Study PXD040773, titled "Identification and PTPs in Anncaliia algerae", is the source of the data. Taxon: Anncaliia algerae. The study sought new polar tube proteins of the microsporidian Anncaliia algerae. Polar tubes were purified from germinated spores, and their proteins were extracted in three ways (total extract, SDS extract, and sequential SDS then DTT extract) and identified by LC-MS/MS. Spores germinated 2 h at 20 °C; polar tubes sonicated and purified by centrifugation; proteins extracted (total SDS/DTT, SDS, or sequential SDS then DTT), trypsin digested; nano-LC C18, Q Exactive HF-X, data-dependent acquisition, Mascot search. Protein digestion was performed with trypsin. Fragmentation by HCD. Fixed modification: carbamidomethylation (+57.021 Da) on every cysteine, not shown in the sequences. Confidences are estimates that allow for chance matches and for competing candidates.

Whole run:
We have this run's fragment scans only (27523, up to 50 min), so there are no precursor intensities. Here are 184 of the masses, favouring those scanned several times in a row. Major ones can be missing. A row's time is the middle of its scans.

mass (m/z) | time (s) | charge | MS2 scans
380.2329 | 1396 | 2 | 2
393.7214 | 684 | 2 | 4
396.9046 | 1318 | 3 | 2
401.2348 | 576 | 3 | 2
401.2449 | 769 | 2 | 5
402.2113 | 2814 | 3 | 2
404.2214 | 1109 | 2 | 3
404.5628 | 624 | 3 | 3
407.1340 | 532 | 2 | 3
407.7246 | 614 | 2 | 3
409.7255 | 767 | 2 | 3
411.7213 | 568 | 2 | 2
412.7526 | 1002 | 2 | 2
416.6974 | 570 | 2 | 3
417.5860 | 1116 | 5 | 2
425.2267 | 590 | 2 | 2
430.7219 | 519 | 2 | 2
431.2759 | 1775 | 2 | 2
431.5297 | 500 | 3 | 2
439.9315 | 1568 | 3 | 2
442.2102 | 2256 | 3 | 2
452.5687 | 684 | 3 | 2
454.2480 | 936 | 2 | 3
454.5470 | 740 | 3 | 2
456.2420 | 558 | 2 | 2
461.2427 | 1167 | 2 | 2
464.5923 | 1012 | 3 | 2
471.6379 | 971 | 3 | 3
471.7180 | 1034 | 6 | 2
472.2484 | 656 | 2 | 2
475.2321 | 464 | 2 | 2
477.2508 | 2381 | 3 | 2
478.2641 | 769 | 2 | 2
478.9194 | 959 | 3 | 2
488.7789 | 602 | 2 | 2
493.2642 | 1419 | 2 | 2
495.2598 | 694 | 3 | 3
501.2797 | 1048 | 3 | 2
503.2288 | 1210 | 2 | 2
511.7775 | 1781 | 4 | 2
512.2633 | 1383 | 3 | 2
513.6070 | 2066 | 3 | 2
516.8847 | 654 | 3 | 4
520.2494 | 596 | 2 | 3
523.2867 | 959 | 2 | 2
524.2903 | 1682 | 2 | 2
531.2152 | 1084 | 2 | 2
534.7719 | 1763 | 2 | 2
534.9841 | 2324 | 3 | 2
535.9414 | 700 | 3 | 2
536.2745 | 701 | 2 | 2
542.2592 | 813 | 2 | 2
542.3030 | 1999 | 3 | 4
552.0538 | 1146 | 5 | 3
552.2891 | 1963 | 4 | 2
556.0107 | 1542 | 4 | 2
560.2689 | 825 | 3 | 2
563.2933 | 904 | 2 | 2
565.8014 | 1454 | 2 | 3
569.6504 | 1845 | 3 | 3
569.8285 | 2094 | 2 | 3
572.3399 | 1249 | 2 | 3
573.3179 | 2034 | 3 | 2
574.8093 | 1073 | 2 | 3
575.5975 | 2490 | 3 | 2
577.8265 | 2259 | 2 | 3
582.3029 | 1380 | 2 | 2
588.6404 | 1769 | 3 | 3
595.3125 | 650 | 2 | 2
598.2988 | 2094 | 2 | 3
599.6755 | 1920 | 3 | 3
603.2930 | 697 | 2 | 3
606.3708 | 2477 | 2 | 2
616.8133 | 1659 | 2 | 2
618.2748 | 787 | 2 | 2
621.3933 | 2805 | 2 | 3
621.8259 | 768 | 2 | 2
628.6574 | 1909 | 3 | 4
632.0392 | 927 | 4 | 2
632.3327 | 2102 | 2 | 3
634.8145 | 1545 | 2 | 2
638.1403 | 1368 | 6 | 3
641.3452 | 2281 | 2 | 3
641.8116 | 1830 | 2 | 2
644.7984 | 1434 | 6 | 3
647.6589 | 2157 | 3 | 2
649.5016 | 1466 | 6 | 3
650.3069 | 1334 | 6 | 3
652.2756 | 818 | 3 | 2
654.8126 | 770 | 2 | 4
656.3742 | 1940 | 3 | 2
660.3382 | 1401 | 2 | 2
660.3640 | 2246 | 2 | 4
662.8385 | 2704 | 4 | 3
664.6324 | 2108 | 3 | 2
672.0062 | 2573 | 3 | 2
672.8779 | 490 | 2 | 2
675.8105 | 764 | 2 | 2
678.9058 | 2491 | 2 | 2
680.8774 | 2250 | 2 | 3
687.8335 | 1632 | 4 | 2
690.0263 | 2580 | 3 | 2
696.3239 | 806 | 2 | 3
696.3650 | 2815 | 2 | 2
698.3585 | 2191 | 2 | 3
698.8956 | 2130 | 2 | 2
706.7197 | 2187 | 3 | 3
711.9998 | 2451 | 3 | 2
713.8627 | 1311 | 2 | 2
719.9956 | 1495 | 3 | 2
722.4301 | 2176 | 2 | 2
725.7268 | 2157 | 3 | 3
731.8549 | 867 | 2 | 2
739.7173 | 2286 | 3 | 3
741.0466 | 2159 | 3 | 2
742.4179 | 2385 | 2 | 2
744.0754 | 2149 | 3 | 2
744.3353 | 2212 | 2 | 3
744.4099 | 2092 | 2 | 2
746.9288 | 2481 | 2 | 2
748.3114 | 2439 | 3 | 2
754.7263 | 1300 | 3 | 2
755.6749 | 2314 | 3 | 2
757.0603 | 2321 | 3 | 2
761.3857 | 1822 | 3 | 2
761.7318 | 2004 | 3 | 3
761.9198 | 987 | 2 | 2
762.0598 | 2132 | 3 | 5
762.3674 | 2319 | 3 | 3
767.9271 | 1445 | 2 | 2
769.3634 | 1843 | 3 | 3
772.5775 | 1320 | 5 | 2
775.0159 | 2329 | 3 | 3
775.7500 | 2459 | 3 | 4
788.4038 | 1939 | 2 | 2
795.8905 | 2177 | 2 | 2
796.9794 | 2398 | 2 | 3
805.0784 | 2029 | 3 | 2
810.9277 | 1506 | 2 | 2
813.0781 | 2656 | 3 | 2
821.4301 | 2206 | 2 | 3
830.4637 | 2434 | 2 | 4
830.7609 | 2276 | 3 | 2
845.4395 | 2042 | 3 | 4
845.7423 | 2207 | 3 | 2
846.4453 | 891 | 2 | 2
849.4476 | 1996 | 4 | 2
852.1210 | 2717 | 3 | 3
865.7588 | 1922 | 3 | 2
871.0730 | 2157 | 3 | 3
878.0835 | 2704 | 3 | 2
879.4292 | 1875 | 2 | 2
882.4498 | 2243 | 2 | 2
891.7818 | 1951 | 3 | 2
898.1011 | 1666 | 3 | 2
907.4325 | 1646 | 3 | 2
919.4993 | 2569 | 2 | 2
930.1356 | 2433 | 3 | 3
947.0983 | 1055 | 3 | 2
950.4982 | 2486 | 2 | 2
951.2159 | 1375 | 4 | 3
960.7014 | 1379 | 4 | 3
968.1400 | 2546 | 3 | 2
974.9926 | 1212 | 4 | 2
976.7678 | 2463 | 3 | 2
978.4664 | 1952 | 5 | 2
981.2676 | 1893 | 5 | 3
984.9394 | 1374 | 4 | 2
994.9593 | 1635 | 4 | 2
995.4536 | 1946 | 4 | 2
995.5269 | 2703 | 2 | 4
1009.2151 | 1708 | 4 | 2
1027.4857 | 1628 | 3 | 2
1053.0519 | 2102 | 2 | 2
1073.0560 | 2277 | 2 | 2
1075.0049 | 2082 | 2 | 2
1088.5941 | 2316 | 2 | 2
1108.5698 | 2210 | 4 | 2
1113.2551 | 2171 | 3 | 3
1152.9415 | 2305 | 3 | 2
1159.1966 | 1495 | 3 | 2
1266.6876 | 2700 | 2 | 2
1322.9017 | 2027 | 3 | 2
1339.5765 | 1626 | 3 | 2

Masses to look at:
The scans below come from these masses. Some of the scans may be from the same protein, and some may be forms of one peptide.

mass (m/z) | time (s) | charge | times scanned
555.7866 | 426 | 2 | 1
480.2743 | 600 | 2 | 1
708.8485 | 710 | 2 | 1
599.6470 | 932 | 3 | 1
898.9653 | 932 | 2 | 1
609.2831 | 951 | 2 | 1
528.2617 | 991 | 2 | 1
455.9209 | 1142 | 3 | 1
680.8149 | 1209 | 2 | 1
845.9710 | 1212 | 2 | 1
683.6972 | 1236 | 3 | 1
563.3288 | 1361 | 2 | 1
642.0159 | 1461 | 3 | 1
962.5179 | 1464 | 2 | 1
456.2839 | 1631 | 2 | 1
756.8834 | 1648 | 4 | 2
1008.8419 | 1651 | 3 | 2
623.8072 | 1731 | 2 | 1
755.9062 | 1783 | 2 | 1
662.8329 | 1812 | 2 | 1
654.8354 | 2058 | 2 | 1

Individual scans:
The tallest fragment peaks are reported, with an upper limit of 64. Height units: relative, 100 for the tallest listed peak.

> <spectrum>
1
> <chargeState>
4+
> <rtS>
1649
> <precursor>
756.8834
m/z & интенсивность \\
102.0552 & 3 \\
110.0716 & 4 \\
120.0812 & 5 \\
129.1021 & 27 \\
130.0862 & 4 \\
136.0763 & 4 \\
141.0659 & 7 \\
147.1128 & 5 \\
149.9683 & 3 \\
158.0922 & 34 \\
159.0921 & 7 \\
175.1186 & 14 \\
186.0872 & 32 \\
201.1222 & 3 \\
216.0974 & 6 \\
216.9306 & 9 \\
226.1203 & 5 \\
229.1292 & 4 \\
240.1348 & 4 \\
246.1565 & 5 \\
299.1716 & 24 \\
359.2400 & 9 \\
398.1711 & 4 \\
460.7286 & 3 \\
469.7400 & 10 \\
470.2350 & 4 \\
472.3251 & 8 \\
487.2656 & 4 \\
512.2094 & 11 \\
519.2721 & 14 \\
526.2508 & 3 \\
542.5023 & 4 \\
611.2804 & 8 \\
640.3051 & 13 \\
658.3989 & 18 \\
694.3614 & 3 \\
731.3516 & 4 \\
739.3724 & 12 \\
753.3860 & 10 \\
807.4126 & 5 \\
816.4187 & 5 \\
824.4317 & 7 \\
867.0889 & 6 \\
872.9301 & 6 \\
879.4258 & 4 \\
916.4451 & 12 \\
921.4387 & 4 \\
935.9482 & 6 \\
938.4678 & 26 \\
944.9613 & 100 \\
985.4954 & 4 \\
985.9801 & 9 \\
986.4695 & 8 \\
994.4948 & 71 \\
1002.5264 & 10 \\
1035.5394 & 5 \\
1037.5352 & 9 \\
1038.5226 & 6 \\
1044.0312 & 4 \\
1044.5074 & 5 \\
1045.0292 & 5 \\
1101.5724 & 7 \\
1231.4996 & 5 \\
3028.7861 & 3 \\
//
Peaks accounted for:
mz,ion
102.0552,imm. E
158.0922,a2
159.0921,imm. W
175.1186,y1
186.0872,b2
216.0974,internal NT
226.1203,internal PQ
229.1292,y2-NH3
246.1565,y2
299.1716,b3
359.2400,y3
460.7286,b9-H2O^2
469.7400,b9^2
472.3251,y4
512.2094,internal PQGDN
519.2721,b10^2
611.2804,internal PQGDNV
658.3989,y5
824.4317,b8
872.9301,y14^2
916.4451,y15^2
921.4387,b9-NH3
935.9482,y16-H2O^2
938.4678,b9
944.9613,y16^2
985.9801,y17-NH3^2
994.4948,y17^2
1002.5264,y8
1037.5352,b10
1044.0312,y18^2
Best match: NAIKPQGDNVVGSNDLREDNTEWIIAR (near certain, 99%)
From: Ricin B lectin domain-containing protein (H312_02904, A0A059EYA7)

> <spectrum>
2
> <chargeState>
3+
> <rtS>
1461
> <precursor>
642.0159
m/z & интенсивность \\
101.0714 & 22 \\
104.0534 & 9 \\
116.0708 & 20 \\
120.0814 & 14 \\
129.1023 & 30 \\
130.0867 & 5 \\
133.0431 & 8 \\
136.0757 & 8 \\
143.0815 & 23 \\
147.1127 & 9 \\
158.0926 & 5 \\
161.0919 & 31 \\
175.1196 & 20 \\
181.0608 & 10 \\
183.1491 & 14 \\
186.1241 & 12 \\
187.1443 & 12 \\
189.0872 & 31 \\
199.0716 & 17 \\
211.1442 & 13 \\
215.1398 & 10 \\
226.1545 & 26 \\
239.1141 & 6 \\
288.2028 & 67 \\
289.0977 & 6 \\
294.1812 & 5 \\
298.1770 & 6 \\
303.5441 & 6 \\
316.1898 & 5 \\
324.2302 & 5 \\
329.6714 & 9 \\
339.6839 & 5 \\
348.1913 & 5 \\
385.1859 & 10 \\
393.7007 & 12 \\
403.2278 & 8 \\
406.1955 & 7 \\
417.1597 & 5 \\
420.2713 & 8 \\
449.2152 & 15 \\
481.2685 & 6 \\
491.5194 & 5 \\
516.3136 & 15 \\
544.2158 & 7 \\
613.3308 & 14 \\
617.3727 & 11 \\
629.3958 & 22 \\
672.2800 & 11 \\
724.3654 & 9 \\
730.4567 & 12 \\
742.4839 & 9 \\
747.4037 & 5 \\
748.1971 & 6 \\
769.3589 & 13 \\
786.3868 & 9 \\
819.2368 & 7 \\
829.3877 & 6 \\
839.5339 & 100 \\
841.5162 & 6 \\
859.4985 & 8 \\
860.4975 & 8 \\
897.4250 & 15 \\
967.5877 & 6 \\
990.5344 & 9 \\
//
Peaks accounted for:
mz,ion
101.0714,imm. Q
133.0431,imm. C(cam)
158.0926,y1-NH3
161.0919,a2
175.1196,y1
189.0872,b2
288.2028,y2
324.2302,internal PLL
403.2278,y3
406.1955,b8-H2O^2
420.2713,y7^2
516.3136,y4
544.2158,internal PSACQ
629.3958,y5
672.2800,internal PSACQQ
742.4839,y6
829.3877,b8
839.5339,y7
967.5877,y8
Best match: STPKPSACQQPLLIDLR (near certain, 99%)
From: Ricin B lectin domain-containing protein (H312_02904, A0A059EYA7)

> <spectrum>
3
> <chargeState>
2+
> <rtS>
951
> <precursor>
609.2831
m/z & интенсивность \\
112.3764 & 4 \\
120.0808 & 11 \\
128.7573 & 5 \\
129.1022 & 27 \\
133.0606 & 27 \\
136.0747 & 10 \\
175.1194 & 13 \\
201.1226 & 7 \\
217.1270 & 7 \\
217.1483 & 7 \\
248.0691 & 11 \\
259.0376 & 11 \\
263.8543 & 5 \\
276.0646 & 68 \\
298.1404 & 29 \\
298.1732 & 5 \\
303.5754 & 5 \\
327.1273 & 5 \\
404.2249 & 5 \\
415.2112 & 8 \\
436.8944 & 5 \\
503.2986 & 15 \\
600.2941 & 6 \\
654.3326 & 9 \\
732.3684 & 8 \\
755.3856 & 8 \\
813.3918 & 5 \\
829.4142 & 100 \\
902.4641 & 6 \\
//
Peaks accounted for:
mz,ion
175.1194,y1
201.1226,internal VT
248.0691,a2
276.0646,b2
327.1273,internal PND
404.2249,y3
415.2112,y7^2
503.2986,y4
732.3684,y6
829.4142,y7
Best match: DCIPNDVTQR (near certain, 99%)
From: Ricin B lectin domain-containing protein (H312_02904, A0A059EYA7)

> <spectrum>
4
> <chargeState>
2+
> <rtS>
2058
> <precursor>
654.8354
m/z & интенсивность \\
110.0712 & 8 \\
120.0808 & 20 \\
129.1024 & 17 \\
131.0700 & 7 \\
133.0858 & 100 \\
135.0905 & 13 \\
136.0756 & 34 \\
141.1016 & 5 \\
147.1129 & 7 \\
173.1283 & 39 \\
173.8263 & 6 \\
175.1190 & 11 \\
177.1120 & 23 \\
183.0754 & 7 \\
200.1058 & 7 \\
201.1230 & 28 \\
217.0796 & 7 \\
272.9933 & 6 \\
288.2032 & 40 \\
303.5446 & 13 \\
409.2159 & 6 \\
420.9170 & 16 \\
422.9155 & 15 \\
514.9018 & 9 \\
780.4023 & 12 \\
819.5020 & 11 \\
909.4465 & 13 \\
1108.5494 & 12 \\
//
Peaks accounted for:
mz,ion
120.0808,imm. F
173.1283,a2
175.1190,y1
201.1230,b2
288.2032,y2
780.4023,y6
909.4465,y7
1108.5494,y9
Best match: SIAQEFMVDIR (near certain, 99%)
From: Core Histone H2A/H2B/H3 domain-containing protein (H312_01143, A0A059F271)

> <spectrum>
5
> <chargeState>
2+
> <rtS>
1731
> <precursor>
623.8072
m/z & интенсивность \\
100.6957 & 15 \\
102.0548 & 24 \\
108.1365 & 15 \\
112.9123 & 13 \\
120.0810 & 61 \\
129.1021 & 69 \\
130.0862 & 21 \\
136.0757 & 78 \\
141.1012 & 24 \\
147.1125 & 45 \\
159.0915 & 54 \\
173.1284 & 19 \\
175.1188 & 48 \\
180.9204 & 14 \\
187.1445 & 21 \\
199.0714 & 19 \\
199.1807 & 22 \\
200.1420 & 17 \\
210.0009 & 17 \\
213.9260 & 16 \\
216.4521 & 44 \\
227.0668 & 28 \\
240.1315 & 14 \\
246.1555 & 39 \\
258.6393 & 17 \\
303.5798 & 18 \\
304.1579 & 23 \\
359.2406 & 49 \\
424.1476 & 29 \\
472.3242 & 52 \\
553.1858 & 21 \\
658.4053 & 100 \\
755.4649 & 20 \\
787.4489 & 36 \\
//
Compared with scan 1, the neutral mass is about 1777.90 Da lighter. Recurring here: scan 1's y1, y2, y3, y4 and y5.
Peaks accounted for:
mz,ion
102.0548,a1
159.0915,imm. W
175.1188,y1
227.0668,b2-H2O
246.1555,y2
359.2406,y3
472.3242,y4
658.4053,y5
787.4489,y6
Best match: EDNTEWIIAR (near certain, 98%)
From: Ricin B lectin domain-containing protein (H312_02904, A0A059EYA7)

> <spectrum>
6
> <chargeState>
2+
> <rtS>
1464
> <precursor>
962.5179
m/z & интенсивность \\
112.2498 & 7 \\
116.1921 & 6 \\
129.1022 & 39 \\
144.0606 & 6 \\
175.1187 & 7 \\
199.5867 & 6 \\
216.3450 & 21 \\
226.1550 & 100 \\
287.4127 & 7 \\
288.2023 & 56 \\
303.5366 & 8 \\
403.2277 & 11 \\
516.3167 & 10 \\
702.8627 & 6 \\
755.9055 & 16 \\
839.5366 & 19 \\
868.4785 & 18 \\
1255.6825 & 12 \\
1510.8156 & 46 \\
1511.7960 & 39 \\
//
Same neutral mass as scan 2, in a different charge state and at about the same time. The peaks in common include that scan's y1, y2, y3, y4 and y7.
Peaks accounted for:
mz,ion
175.1187,y1
226.1550,internal PK
288.2023,y2
403.2277,y3
516.3167,y4
755.9055,y13^2
839.5366,y7
868.4785,y15^2
1255.6825,y10
1510.8156,y13
Best match: STPKPSACQQPLLIDLR (near certain, 99%)
From: Ricin B lectin domain-containing protein (H312_02904, A0A059EYA7)

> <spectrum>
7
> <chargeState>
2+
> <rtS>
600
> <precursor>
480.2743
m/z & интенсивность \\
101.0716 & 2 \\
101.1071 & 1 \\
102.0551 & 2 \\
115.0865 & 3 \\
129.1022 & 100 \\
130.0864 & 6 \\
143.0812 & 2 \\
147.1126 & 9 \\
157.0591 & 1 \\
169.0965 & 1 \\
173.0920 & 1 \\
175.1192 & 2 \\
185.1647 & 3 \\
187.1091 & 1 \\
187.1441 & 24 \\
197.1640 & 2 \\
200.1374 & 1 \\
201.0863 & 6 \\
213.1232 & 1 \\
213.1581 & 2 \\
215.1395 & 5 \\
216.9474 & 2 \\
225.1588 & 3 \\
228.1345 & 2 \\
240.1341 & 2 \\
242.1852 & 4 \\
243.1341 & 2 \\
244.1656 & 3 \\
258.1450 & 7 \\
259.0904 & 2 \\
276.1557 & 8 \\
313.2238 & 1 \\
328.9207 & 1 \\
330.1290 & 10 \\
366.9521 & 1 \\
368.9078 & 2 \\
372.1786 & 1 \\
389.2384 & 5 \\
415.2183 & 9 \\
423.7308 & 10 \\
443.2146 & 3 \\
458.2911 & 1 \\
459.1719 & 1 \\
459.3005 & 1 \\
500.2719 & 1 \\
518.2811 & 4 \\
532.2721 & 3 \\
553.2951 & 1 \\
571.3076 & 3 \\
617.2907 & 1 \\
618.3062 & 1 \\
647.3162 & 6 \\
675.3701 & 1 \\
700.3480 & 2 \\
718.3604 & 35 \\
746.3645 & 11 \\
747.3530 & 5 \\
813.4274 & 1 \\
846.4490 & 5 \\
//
Peaks accounted for:
mz,ion
101.1071,imm. K
102.0551,imm. E
129.1022,y1-H2O
130.0864,y1-NH3
147.1126,y1
213.1232,b4-NH3^2
225.1588,b2-NH3
242.1852,b2
258.1450,y2-H2O
276.1557,y2
313.2238,b3
330.1290,internal AEE
372.1786,internal EEI
389.2384,y3
415.2183,y7-NH3^2
423.7308,y7^2
443.2146,internal AEEI
500.2719,y4-H2O
518.2811,y4
553.2951,b5-H2O
571.3076,b5
647.3162,y5
700.3480,y6-H2O
718.3604,y6
813.4274,b7
846.4490,y7
Best match: LKAEEIEK (near certain, 99%)
From: Ricin B lectin domain-containing protein (H312_02904, A0A059EYA7)

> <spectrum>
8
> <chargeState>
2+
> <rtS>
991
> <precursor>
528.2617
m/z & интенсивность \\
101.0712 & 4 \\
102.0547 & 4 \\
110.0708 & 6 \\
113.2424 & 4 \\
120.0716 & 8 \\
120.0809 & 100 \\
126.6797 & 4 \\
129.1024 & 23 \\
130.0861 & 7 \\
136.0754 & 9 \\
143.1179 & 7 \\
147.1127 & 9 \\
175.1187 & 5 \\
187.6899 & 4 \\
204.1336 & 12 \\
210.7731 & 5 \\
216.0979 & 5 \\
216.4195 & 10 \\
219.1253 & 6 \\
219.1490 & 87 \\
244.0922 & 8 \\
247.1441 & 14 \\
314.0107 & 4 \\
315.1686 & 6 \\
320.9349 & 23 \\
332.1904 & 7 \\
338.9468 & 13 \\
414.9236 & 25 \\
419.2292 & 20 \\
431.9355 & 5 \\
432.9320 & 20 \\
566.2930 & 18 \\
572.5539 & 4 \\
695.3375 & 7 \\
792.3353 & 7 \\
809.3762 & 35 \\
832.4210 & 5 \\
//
Peaks accounted for:
mz,ion
101.0712,imm. Q
102.0547,imm. E
120.0809,imm. F
129.1024,y1-H2O
130.0861,y1-NH3
147.1127,y1
204.1336,y2
216.0979,internal SQ
219.1490,a2
244.0922,internal NE
247.1441,b2
315.1686,y3-NH3
332.1904,y3
419.2292,y4
566.2930,y5
695.3375,y6
809.3762,y7
Best match: FVNEFSQGK (near certain, 99%)
From: ATP-dependent RNA helicase (H312_01502, A0A059F1E7)

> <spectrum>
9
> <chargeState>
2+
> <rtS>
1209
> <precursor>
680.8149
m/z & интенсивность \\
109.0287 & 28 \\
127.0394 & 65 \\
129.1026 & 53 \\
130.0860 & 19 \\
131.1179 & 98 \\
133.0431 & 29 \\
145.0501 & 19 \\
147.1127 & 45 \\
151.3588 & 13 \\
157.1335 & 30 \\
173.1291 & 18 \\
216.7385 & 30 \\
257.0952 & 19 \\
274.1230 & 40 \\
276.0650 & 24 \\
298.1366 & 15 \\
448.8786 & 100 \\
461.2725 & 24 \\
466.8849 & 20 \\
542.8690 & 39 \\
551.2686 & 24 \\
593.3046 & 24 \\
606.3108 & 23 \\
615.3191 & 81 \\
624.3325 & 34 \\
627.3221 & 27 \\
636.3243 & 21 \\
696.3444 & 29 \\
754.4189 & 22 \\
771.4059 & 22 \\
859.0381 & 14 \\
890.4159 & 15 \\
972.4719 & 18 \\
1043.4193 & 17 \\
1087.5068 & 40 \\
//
Peaks accounted for:
mz,ion
129.1026,y1-H2O
130.0860,y1-NH3
133.0431,imm. C(cam)
147.1127,y1
274.1230,b2
461.2725,y4
624.3325,y5
771.4059,y6
972.4719,y8
1087.5068,y9
Best match: LCDSNFYNTVK (near certain, 99%)
From: Alpha,alpha-trehalose-phosphate synthase (UDP-forming) (H312_00595, A0A059F4C5)

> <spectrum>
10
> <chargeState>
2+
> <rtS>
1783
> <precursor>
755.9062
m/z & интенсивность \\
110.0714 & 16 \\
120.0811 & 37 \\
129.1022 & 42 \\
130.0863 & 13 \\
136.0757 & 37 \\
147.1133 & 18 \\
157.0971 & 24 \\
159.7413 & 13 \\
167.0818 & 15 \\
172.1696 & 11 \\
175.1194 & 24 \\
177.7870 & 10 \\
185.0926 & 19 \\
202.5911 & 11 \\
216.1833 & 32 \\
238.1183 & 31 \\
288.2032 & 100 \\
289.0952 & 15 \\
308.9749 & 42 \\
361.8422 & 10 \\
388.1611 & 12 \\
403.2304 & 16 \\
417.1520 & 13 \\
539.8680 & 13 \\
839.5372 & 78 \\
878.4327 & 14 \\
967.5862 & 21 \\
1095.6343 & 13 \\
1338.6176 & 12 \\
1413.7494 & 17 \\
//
Compared with scan 6, this peptide measures about 413.22 Da lighter. Shared peaks include scan 6's y1, y2, y3 and y7.
Peaks accounted for:
mz,ion
157.0971,a2
167.0818,b2-H2O
175.1194,y1
185.0926,b2
238.1183,b3-H2O
288.2032,y2
289.0952,internal CQ
403.2304,y3
417.1520,internal CQQ
839.5372,y7
967.5862,y8
1413.7494,y12
Best match: PSACQQPLLIDLR (near certain, 99%)
From: Ricin B lectin domain-containing protein (H312_02904, A0A059EYA7)

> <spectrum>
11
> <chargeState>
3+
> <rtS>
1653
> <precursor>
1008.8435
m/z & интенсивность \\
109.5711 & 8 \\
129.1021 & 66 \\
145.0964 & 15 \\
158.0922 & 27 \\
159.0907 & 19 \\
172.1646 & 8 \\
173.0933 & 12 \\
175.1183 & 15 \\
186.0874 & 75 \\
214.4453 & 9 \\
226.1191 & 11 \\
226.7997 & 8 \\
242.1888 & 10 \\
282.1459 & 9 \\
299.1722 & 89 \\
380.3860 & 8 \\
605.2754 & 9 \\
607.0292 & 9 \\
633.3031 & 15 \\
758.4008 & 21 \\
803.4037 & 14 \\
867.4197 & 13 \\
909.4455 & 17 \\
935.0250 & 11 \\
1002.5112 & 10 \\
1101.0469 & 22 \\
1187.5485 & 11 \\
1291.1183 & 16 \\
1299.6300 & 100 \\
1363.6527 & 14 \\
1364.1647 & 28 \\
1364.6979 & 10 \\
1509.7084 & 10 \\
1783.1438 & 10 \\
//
Same neutral mass as scan 1, at another charge and at about the same time. Shared peaks include scan 1's b2, b3 and y1.
Peaks accounted for:
mz,ion
158.0922,a2
159.0907,imm. W
175.1183,y1
186.0874,b2
226.1191,internal PQ
282.1459,b3-NH3
299.1722,b3
758.4008,y12^2
803.4037,b16-NH3^2
1101.0469,y19^2
1291.1183,y23-NH3^2
1299.6300,y23^2
1363.6527,y24^2
1364.1647,y24^2 M+1
1509.7084,b15
Best match: NAIKPQGDNVVGSNDLREDNTEWIIAR (toss-up, 60%)
From: Ricin B lectin domain-containing protein (H312_02904, A0A059EYA7), if the peptide is right

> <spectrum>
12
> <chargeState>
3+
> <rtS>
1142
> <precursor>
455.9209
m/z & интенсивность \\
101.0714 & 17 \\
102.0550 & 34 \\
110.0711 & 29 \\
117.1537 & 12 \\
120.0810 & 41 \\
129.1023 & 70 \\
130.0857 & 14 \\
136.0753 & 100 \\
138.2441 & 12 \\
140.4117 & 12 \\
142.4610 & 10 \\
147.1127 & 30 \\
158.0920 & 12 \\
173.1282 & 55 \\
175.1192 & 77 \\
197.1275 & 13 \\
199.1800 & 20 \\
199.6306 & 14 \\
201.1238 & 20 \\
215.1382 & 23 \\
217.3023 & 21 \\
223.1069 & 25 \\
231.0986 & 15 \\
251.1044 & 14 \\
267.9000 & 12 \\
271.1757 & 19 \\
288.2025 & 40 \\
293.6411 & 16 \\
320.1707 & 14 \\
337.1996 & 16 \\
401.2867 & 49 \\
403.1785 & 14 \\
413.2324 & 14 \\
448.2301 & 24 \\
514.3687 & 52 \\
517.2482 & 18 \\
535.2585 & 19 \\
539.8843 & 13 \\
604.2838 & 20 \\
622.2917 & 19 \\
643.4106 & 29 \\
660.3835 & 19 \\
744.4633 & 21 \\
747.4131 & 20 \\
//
Peaks accounted for:
mz,ion
101.0714,imm. Q
102.0550,imm. E
136.0753,imm. Y
158.0920,y1-NH3
175.1192,y1
231.0986,internal TE
271.1757,y2-NH3
288.2025,y2
320.1707,b2
401.2867,y3
448.2301,b3
514.3687,y4
517.2482,b4-H2O
535.2585,b4
604.2838,b5-H2O
622.2917,b5
643.4106,y5
744.4633,y6
Best match: RYQSSTELLIR (near certain, 99%)
From: Core Histone H2A/H2B/H3 domain-containing protein (H312_01143, A0A059F271)

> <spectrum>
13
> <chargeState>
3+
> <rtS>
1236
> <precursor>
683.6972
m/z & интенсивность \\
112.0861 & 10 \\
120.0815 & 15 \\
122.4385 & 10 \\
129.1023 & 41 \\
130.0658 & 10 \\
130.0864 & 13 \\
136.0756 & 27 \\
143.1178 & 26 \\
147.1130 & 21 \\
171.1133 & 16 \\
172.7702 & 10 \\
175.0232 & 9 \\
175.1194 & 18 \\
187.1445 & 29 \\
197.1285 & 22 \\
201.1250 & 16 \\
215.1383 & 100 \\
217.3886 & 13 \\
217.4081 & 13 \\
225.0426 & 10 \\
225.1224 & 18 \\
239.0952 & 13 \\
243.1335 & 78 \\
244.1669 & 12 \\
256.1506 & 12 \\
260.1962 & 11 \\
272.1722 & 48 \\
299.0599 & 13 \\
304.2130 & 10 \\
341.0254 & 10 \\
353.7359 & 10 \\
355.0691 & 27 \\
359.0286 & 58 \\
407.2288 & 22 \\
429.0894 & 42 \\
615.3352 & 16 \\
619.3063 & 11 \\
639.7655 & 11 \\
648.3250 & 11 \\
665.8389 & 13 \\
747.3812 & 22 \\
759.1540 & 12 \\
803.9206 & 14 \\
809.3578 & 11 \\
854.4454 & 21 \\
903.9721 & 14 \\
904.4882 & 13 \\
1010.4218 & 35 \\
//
Peaks accounted for:
mz,ion
129.1023,y1-H2O
130.0864,y1-NH3
136.0756,imm. Y
147.1130,y1
215.1383,a2
225.1224,b2-H2O
243.1335,b2
260.1962,y2
615.3352,y5
665.8389,y11^2
747.3812,y12^2
803.9206,y13^2
854.4454,y14^2
903.9721,y15^2
Best match: ELVTIYDTENKKPEEIK (near certain, 99%)
From: ATP-dependent RNA helicase (H312_01502, A0A059F1E7)

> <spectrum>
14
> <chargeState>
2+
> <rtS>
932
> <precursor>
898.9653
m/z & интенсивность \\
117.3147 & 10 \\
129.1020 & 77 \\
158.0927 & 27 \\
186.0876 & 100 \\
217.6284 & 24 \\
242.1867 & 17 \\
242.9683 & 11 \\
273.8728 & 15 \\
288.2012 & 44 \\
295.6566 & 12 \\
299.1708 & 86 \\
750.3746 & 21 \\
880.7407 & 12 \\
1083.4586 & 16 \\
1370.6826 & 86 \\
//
Peaks accounted for:
mz,ion
158.0927,a2
186.0876,b2
242.1867,internal IK
288.2012,y2
299.1708,b3
1370.6826,y13
Best match: NAIKPQGDNVVGSNDLR (very likely, 90%)
From: Ricin B lectin domain-containing protein (H312_02904, A0A059EYA7)

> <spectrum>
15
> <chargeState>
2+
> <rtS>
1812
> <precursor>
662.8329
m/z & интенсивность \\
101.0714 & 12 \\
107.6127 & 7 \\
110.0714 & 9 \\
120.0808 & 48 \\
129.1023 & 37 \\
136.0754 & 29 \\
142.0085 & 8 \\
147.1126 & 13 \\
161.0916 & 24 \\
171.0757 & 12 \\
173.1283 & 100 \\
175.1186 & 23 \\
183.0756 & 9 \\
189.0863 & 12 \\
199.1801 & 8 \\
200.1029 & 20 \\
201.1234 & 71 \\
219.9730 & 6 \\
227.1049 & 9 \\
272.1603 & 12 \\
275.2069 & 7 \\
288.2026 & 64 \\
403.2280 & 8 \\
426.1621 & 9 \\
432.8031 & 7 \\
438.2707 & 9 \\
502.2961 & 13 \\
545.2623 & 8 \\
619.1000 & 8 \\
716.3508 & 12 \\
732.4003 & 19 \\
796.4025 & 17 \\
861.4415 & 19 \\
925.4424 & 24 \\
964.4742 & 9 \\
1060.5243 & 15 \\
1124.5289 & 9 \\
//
Against scan 4, the neutral mass is about 15.99 Da heavier. The peaks in common include that scan's b2, y1 and y2. Shifted by that mass: scan 4's y6 to 796.4025, y7 to 925.4424, y9 to 1124.5289.
Peaks accounted for:
mz,ion
101.0714,imm. Q
120.0808,imm. F
173.1283,a2
175.1186,y1
200.1029,internal AQ
201.1234,b2
272.1603,b3
288.2026,y2
403.2280,y3
502.2961,y4
732.4003,y6-CH4SO
796.4025,y6
861.4415,y7-CH4SO
925.4424,y7
1124.5289,y9
Best match: SIAQEFM(ox)VDIR (near certain, 99%)
From: Core Histone H2A/H2B/H3 domain-containing protein (H312_01143, A0A059F271)

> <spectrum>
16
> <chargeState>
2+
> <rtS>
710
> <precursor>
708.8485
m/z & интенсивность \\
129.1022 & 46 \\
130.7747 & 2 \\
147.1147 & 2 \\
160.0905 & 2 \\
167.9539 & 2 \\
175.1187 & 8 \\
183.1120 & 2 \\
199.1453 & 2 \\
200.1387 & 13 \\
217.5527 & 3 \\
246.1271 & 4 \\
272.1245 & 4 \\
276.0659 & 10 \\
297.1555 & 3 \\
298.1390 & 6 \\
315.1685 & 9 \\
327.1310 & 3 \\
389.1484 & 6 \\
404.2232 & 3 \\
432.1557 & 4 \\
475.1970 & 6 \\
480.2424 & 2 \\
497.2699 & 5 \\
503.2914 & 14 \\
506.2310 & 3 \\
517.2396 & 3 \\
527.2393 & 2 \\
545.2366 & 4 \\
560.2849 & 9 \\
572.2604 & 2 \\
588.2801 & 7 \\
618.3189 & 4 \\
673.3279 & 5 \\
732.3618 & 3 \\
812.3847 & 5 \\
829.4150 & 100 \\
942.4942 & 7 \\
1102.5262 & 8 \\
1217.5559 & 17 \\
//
Compared with scan 3, the neutral mass is about 199.13 Da heavier. Shared peaks include that scan's y1, y3, y4, y6 and y7. Shifted by that mass: that scan's b2 to 475.1970 (b4 here).
Peaks accounted for:
mz,ion
175.1187,y1
183.1120,b2-NH3
200.1387,b2
276.0659,internal DC
297.1555,b3-H2O
298.1390,b3-NH3
315.1685,b3
327.1310,internal PND
389.1484,internal DCI
404.2232,y3
475.1970,b4
503.2914,y4
517.2396,internal KDCI
560.2849,a5
588.2801,b5
618.3189,y5
673.3279,y11^2
732.3618,y6
812.3847,y7-NH3
829.4150,y7
942.4942,y8
1102.5262,y9
1217.5559,y10
Best match: AKDCIPNDVTQR (near certain, 99%)
From: Ricin B lectin domain-containing protein (H312_02904, A0A059EYA7)

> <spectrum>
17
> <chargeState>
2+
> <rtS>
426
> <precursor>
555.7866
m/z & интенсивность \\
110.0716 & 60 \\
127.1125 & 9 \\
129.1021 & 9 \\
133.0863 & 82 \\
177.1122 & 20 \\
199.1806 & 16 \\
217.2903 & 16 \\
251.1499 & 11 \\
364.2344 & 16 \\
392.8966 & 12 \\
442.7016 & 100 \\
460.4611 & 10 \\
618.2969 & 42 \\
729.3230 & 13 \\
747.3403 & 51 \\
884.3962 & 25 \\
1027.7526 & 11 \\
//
Peaks accounted for:
mz,ion
110.0716,imm. H
199.1806,a2
251.1499,internal IH
364.2344,b3
442.7016,y8^2
618.2969,y6
729.3230,y7-H2O
747.3403,y7
884.3962,y8
Best match: IIHEGTNGNR (very likely, 90%)
From: Ricin B lectin domain-containing protein (H312_02904, A0A059EYA7)

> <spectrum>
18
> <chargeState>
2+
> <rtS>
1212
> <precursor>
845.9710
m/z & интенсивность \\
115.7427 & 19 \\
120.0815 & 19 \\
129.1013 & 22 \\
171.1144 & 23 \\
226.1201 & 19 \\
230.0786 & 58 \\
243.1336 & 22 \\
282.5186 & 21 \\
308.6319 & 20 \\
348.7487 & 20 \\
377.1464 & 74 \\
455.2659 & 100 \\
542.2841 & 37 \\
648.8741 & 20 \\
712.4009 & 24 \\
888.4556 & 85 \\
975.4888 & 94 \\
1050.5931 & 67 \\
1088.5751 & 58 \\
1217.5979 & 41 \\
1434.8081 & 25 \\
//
Peaks accounted for:
mz,ion
129.1013,y1-H2O
171.1144,b2
455.2659,y4
542.2841,b5
712.4009,y6
1050.5931,y9
Best match: VAIEEVPQIKEPPNK (very likely, 90%)
From: Ricin B lectin domain-containing protein (H312_02904, A0A059EYA7)

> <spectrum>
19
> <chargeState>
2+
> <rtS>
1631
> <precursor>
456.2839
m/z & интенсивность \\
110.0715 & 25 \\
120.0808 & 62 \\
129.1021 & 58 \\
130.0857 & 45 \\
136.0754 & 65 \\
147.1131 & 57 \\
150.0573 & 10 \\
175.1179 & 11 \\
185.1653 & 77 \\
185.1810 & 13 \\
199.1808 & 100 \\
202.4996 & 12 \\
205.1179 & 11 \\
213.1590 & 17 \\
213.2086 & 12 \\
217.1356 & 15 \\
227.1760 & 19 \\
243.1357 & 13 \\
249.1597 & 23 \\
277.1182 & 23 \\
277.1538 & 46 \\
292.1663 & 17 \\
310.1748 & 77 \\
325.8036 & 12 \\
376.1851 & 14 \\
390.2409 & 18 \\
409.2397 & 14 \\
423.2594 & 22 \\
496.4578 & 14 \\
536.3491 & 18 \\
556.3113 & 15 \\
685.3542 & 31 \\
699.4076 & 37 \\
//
Peaks accounted for:
mz,ion
129.1021,y1-H2O
130.0857,y1-NH3
136.0754,imm. Y
147.1131,y1
185.1653,a2
199.1808,internal IL-CO
213.1590,b2
227.1760,internal IL
249.1597,internal LY-CO
277.1538,internal LY
292.1663,y2-H2O
310.1748,y2
390.2409,internal LYI
423.2594,y3
536.3491,y4
699.4076,y5
Best match: VLYILYK (very likely, 90%)
From: P-type ATPase A domain-containing protein (H312_02498, A0A059EZE5)

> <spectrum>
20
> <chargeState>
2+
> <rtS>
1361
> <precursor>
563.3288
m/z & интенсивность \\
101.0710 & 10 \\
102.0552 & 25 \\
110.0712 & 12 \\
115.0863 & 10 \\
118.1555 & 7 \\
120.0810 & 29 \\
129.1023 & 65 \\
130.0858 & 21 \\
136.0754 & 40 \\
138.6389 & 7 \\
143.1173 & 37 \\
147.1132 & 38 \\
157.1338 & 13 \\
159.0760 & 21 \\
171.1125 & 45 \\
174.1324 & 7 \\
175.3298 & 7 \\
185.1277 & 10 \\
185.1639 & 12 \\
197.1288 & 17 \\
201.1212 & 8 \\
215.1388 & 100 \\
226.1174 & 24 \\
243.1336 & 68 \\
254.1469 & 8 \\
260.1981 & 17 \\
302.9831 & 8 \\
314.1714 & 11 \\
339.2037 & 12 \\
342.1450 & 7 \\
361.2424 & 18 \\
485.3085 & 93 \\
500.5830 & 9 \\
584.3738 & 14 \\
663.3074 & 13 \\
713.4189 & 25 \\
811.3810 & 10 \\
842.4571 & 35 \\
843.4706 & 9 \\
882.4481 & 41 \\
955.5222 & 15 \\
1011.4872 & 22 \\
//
Against scan 18, this peptide measures about 565.28 Da lighter. Recurring here: scan 18's b2. Shifted by that mass: scan 18's y6 to 147.1132 (y1 here), y9 to 485.3085 (y4 here).
Peaks accounted for:
mz,ion
101.0710,imm. Q
102.0552,imm. E
129.1023,y1-H2O
130.0858,y1-NH3
143.1173,a2
147.1132,y1
171.1125,b2
260.1981,y2
314.1714,internal AIE
339.2037,internal PQI
485.3085,y4
584.3738,y5
713.4189,y6
842.4571,y7
Best match: VAIEEVPQIK (near certain, 99%)
From: Ricin B lectin domain-containing protein (H312_02904, A0A059EYA7)

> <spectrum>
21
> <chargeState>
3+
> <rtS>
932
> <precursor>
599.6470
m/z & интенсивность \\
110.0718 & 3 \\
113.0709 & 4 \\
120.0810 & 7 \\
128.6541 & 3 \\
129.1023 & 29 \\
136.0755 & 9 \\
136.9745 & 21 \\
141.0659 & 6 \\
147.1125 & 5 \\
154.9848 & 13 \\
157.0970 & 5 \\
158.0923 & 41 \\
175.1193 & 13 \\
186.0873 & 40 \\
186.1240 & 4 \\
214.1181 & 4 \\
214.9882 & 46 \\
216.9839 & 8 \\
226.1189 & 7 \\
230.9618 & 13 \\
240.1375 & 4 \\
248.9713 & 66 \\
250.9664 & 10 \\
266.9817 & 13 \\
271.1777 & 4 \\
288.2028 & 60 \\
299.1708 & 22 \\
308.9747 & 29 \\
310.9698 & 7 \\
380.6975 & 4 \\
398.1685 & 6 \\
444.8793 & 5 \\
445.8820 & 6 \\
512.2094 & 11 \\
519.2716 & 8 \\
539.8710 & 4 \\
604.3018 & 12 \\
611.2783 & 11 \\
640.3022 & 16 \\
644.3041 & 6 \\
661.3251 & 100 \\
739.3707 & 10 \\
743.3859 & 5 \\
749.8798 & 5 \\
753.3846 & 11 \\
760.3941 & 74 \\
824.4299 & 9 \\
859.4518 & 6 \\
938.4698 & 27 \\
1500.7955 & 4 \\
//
The same neutral mass as scan 14, in a different charge state and at about the same time. The peaks in common include scan 14's b2, b3 and y2.
Peaks accounted for:
mz,ion
129.1023,internal VG-CO
157.0970,internal VG
158.0923,a2
175.1193,y1
186.0873,b2
186.1240,internal NV-CO
214.1181,internal NV
226.1189,internal PQ
271.1777,a3
288.2028,y2
299.1708,b3
380.6975,y7^2
398.1685,internal PQGD
512.2094,internal PQGDN
519.2716,b10^2
604.3018,y5
611.2783,internal PQGDNV
644.3041,y6-NH3
661.3251,y6
749.8798,y14^2
760.3941,y7
824.4299,b8
859.4518,y8
938.4698,b9
Best match: NAIKPQGDNVVGSNDLR (near certain, 99%)
From: Ricin B lectin domain-containing protein (H312_02904, A0A059EYA7)

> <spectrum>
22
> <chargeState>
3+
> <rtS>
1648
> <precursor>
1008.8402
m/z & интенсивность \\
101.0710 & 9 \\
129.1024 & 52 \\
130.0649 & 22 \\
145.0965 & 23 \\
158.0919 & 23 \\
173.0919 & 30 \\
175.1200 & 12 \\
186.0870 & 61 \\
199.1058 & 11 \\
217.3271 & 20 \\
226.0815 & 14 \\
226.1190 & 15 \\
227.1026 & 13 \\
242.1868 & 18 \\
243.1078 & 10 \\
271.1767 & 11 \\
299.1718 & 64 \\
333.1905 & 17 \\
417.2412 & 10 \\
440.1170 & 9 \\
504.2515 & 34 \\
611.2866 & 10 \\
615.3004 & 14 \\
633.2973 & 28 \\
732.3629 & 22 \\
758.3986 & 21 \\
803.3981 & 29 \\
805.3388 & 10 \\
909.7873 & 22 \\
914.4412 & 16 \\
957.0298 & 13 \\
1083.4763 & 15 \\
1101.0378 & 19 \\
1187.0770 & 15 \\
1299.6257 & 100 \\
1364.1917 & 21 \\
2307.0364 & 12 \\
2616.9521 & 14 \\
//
Same neutral mass as scan 1, at another charge and at about the same time. The peaks in common include that scan's b2, b3 and y1.
Peaks accounted for:
mz,ion
101.0710,imm. Q
158.0919,a2
175.1200,y1
186.0870,b2
226.1190,internal PQ
242.1868,internal IK
271.1767,a3
299.1718,b3
615.3004,y10-NH3^2
758.3986,y12^2
803.3981,b16-NH3^2
1101.0378,y19^2
1187.0770,y21^2
1299.6257,y23^2
Best match: NAIKPQGDNVVGSNDLREDNTEWIIAR (very likely, 90%)
From: Ricin B lectin domain-containing protein (H312_02904, A0A059EYA7)

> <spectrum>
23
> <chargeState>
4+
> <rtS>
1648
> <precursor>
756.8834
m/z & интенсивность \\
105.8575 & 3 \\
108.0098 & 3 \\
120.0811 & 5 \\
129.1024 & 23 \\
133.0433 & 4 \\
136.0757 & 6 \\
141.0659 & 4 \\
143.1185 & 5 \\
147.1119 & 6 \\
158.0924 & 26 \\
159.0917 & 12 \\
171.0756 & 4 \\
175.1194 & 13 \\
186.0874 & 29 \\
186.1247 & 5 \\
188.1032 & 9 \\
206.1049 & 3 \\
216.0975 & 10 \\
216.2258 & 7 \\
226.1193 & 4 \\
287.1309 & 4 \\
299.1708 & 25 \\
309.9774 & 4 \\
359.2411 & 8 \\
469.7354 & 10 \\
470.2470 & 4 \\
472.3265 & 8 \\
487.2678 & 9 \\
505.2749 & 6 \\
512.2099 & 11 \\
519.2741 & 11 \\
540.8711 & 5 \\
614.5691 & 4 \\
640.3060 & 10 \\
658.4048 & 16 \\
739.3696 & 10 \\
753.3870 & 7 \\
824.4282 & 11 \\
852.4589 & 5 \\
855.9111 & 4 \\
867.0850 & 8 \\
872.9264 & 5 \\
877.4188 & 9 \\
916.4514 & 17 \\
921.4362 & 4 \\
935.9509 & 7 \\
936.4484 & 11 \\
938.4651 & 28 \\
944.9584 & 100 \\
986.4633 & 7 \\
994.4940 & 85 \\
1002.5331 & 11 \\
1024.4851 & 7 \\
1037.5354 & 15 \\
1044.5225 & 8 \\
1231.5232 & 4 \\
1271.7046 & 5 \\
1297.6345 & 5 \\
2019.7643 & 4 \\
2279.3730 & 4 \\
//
Same precursor as scan 1 and at about the same time. The peaks in common include that scan's y3, y4, y5, y8, y14^2, y15^2, y16^2 and y17^2.
Peaks accounted for:
mz,ion
158.0924,a2
159.0917,imm. W
175.1194,y1
186.0874,b2
188.1032,internal NT-CO
216.0975,internal NT
226.1193,internal PQ
299.1708,b3
359.2411,y3
469.7354,b9^2
472.3265,y4
512.2099,internal PQGDN
519.2741,b10^2
658.4048,y5
824.4282,b8
872.9264,y14^2
916.4514,y15^2
921.4362,b9-NH3
935.9509,y16-H2O^2
936.4484,y16-NH3^2
938.4651,b9
944.9584,y16^2
994.4940,y17^2
1002.5331,y8
1037.5354,b10
Best match: NAIKPQGDNVVGSNDLREDNTEWIIAR (near certain, 99%)
From: Ricin B lectin domain-containing protein (H312_02904, A0A059EYA7)

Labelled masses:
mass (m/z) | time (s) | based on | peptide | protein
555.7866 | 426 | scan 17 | IIHEGTNGNR | Ricin B lectin domain-containing protein (A0A059EYA7)
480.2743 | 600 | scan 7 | LKAEEIEK | Ricin B lectin domain-containing protein (A0A059EYA7)
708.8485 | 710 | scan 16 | AKDCIPNDVTQR | Ricin B lectin domain-containing protein (A0A059EYA7)
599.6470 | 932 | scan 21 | NAIKPQGDNVVGSNDLR | Ricin B lectin domain-containing protein (A0A059EYA7)
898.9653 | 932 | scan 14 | NAIKPQGDNVVGSNDLR | Ricin B lectin domain-containing protein (A0A059EYA7)
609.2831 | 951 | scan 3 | DCIPNDVTQR | Ricin B lectin domain-containing protein (A0A059EYA7)
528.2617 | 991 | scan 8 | FVNEFSQGK | ATP-dependent RNA helicase (A0A059F1E7)
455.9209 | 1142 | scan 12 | RYQSSTELLIR | Core Histone H2A/H2B/H3 domain-containing protein (A0A059F271)
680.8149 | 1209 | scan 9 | LCDSNFYNTVK | Alpha,alpha-trehalose-phosphate synthase (UDP-forming) (A0A059F4C5)
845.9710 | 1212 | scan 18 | VAIEEVPQIKEPPNK | Ricin B lectin domain-containing protein (A0A059EYA7)
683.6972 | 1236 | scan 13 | ELVTIYDTENKKPEEIK | ATP-dependent RNA helicase (A0A059F1E7)
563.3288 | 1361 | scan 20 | VAIEEVPQIK | Ricin B lectin domain-containing protein (A0A059EYA7)
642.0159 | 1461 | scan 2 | STPKPSACQQPLLIDLR | Ricin B lectin domain-containing protein (A0A059EYA7)
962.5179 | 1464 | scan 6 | STPKPSACQQPLLIDLR | Ricin B lectin domain-containing protein (A0A059EYA7)
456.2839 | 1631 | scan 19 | VLYILYK | P-type ATPase A domain-containing protein (A0A059EZE5)
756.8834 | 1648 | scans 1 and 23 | NAIKPQGDNVVGSNDLREDNTEWIIAR | Ricin B lectin domain-containing protein (A0A059EYA7)
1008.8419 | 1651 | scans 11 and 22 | NAIKPQGDNVVGSNDLREDNTEWIIAR | Ricin B lectin domain-containing protein (A0A059EYA7)
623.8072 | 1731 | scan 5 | EDNTEWIIAR | Ricin B lectin domain-containing protein (A0A059EYA7)
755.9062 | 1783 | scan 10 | PSACQQPLLIDLR | Ricin B lectin domain-containing protein (A0A059EYA7)
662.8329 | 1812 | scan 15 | SIAQEFM(ox)VDIR | Core Histone H2A/H2B/H3 domain-containing protein (A0A059F271)
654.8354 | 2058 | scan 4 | SIAQEFMVDIR | Core Histone H2A/H2B/H3 domain-containing protein (A0A059F271)

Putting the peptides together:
- Scans 1, 2, 3, 5, 6, 7, 10, 14, 16, 17, 18, 20, 21, 22 and 23: 11 peptides of Ricin B lectin domain-containing protein (H312_02904, A0A059EYA7). These scans cover residues 24-60, 130-141, 285-307 and 367-383 of its 417 residues. Scan 11 may belong here too.
- Scans 4, 12 and 15: 2 peptides of Core Histone H2A/H2B/H3 domain-containing protein (H312_01143, A0A059F271). These scans cover residues 57-67 and 77-87 of its 144 residues.
- Scans 8 and 13: 2 peptides of ATP-dependent RNA helicase (H312_01502, A0A059F1E7). These scans cover residues 260-276 and 342-350 of its 450 residues.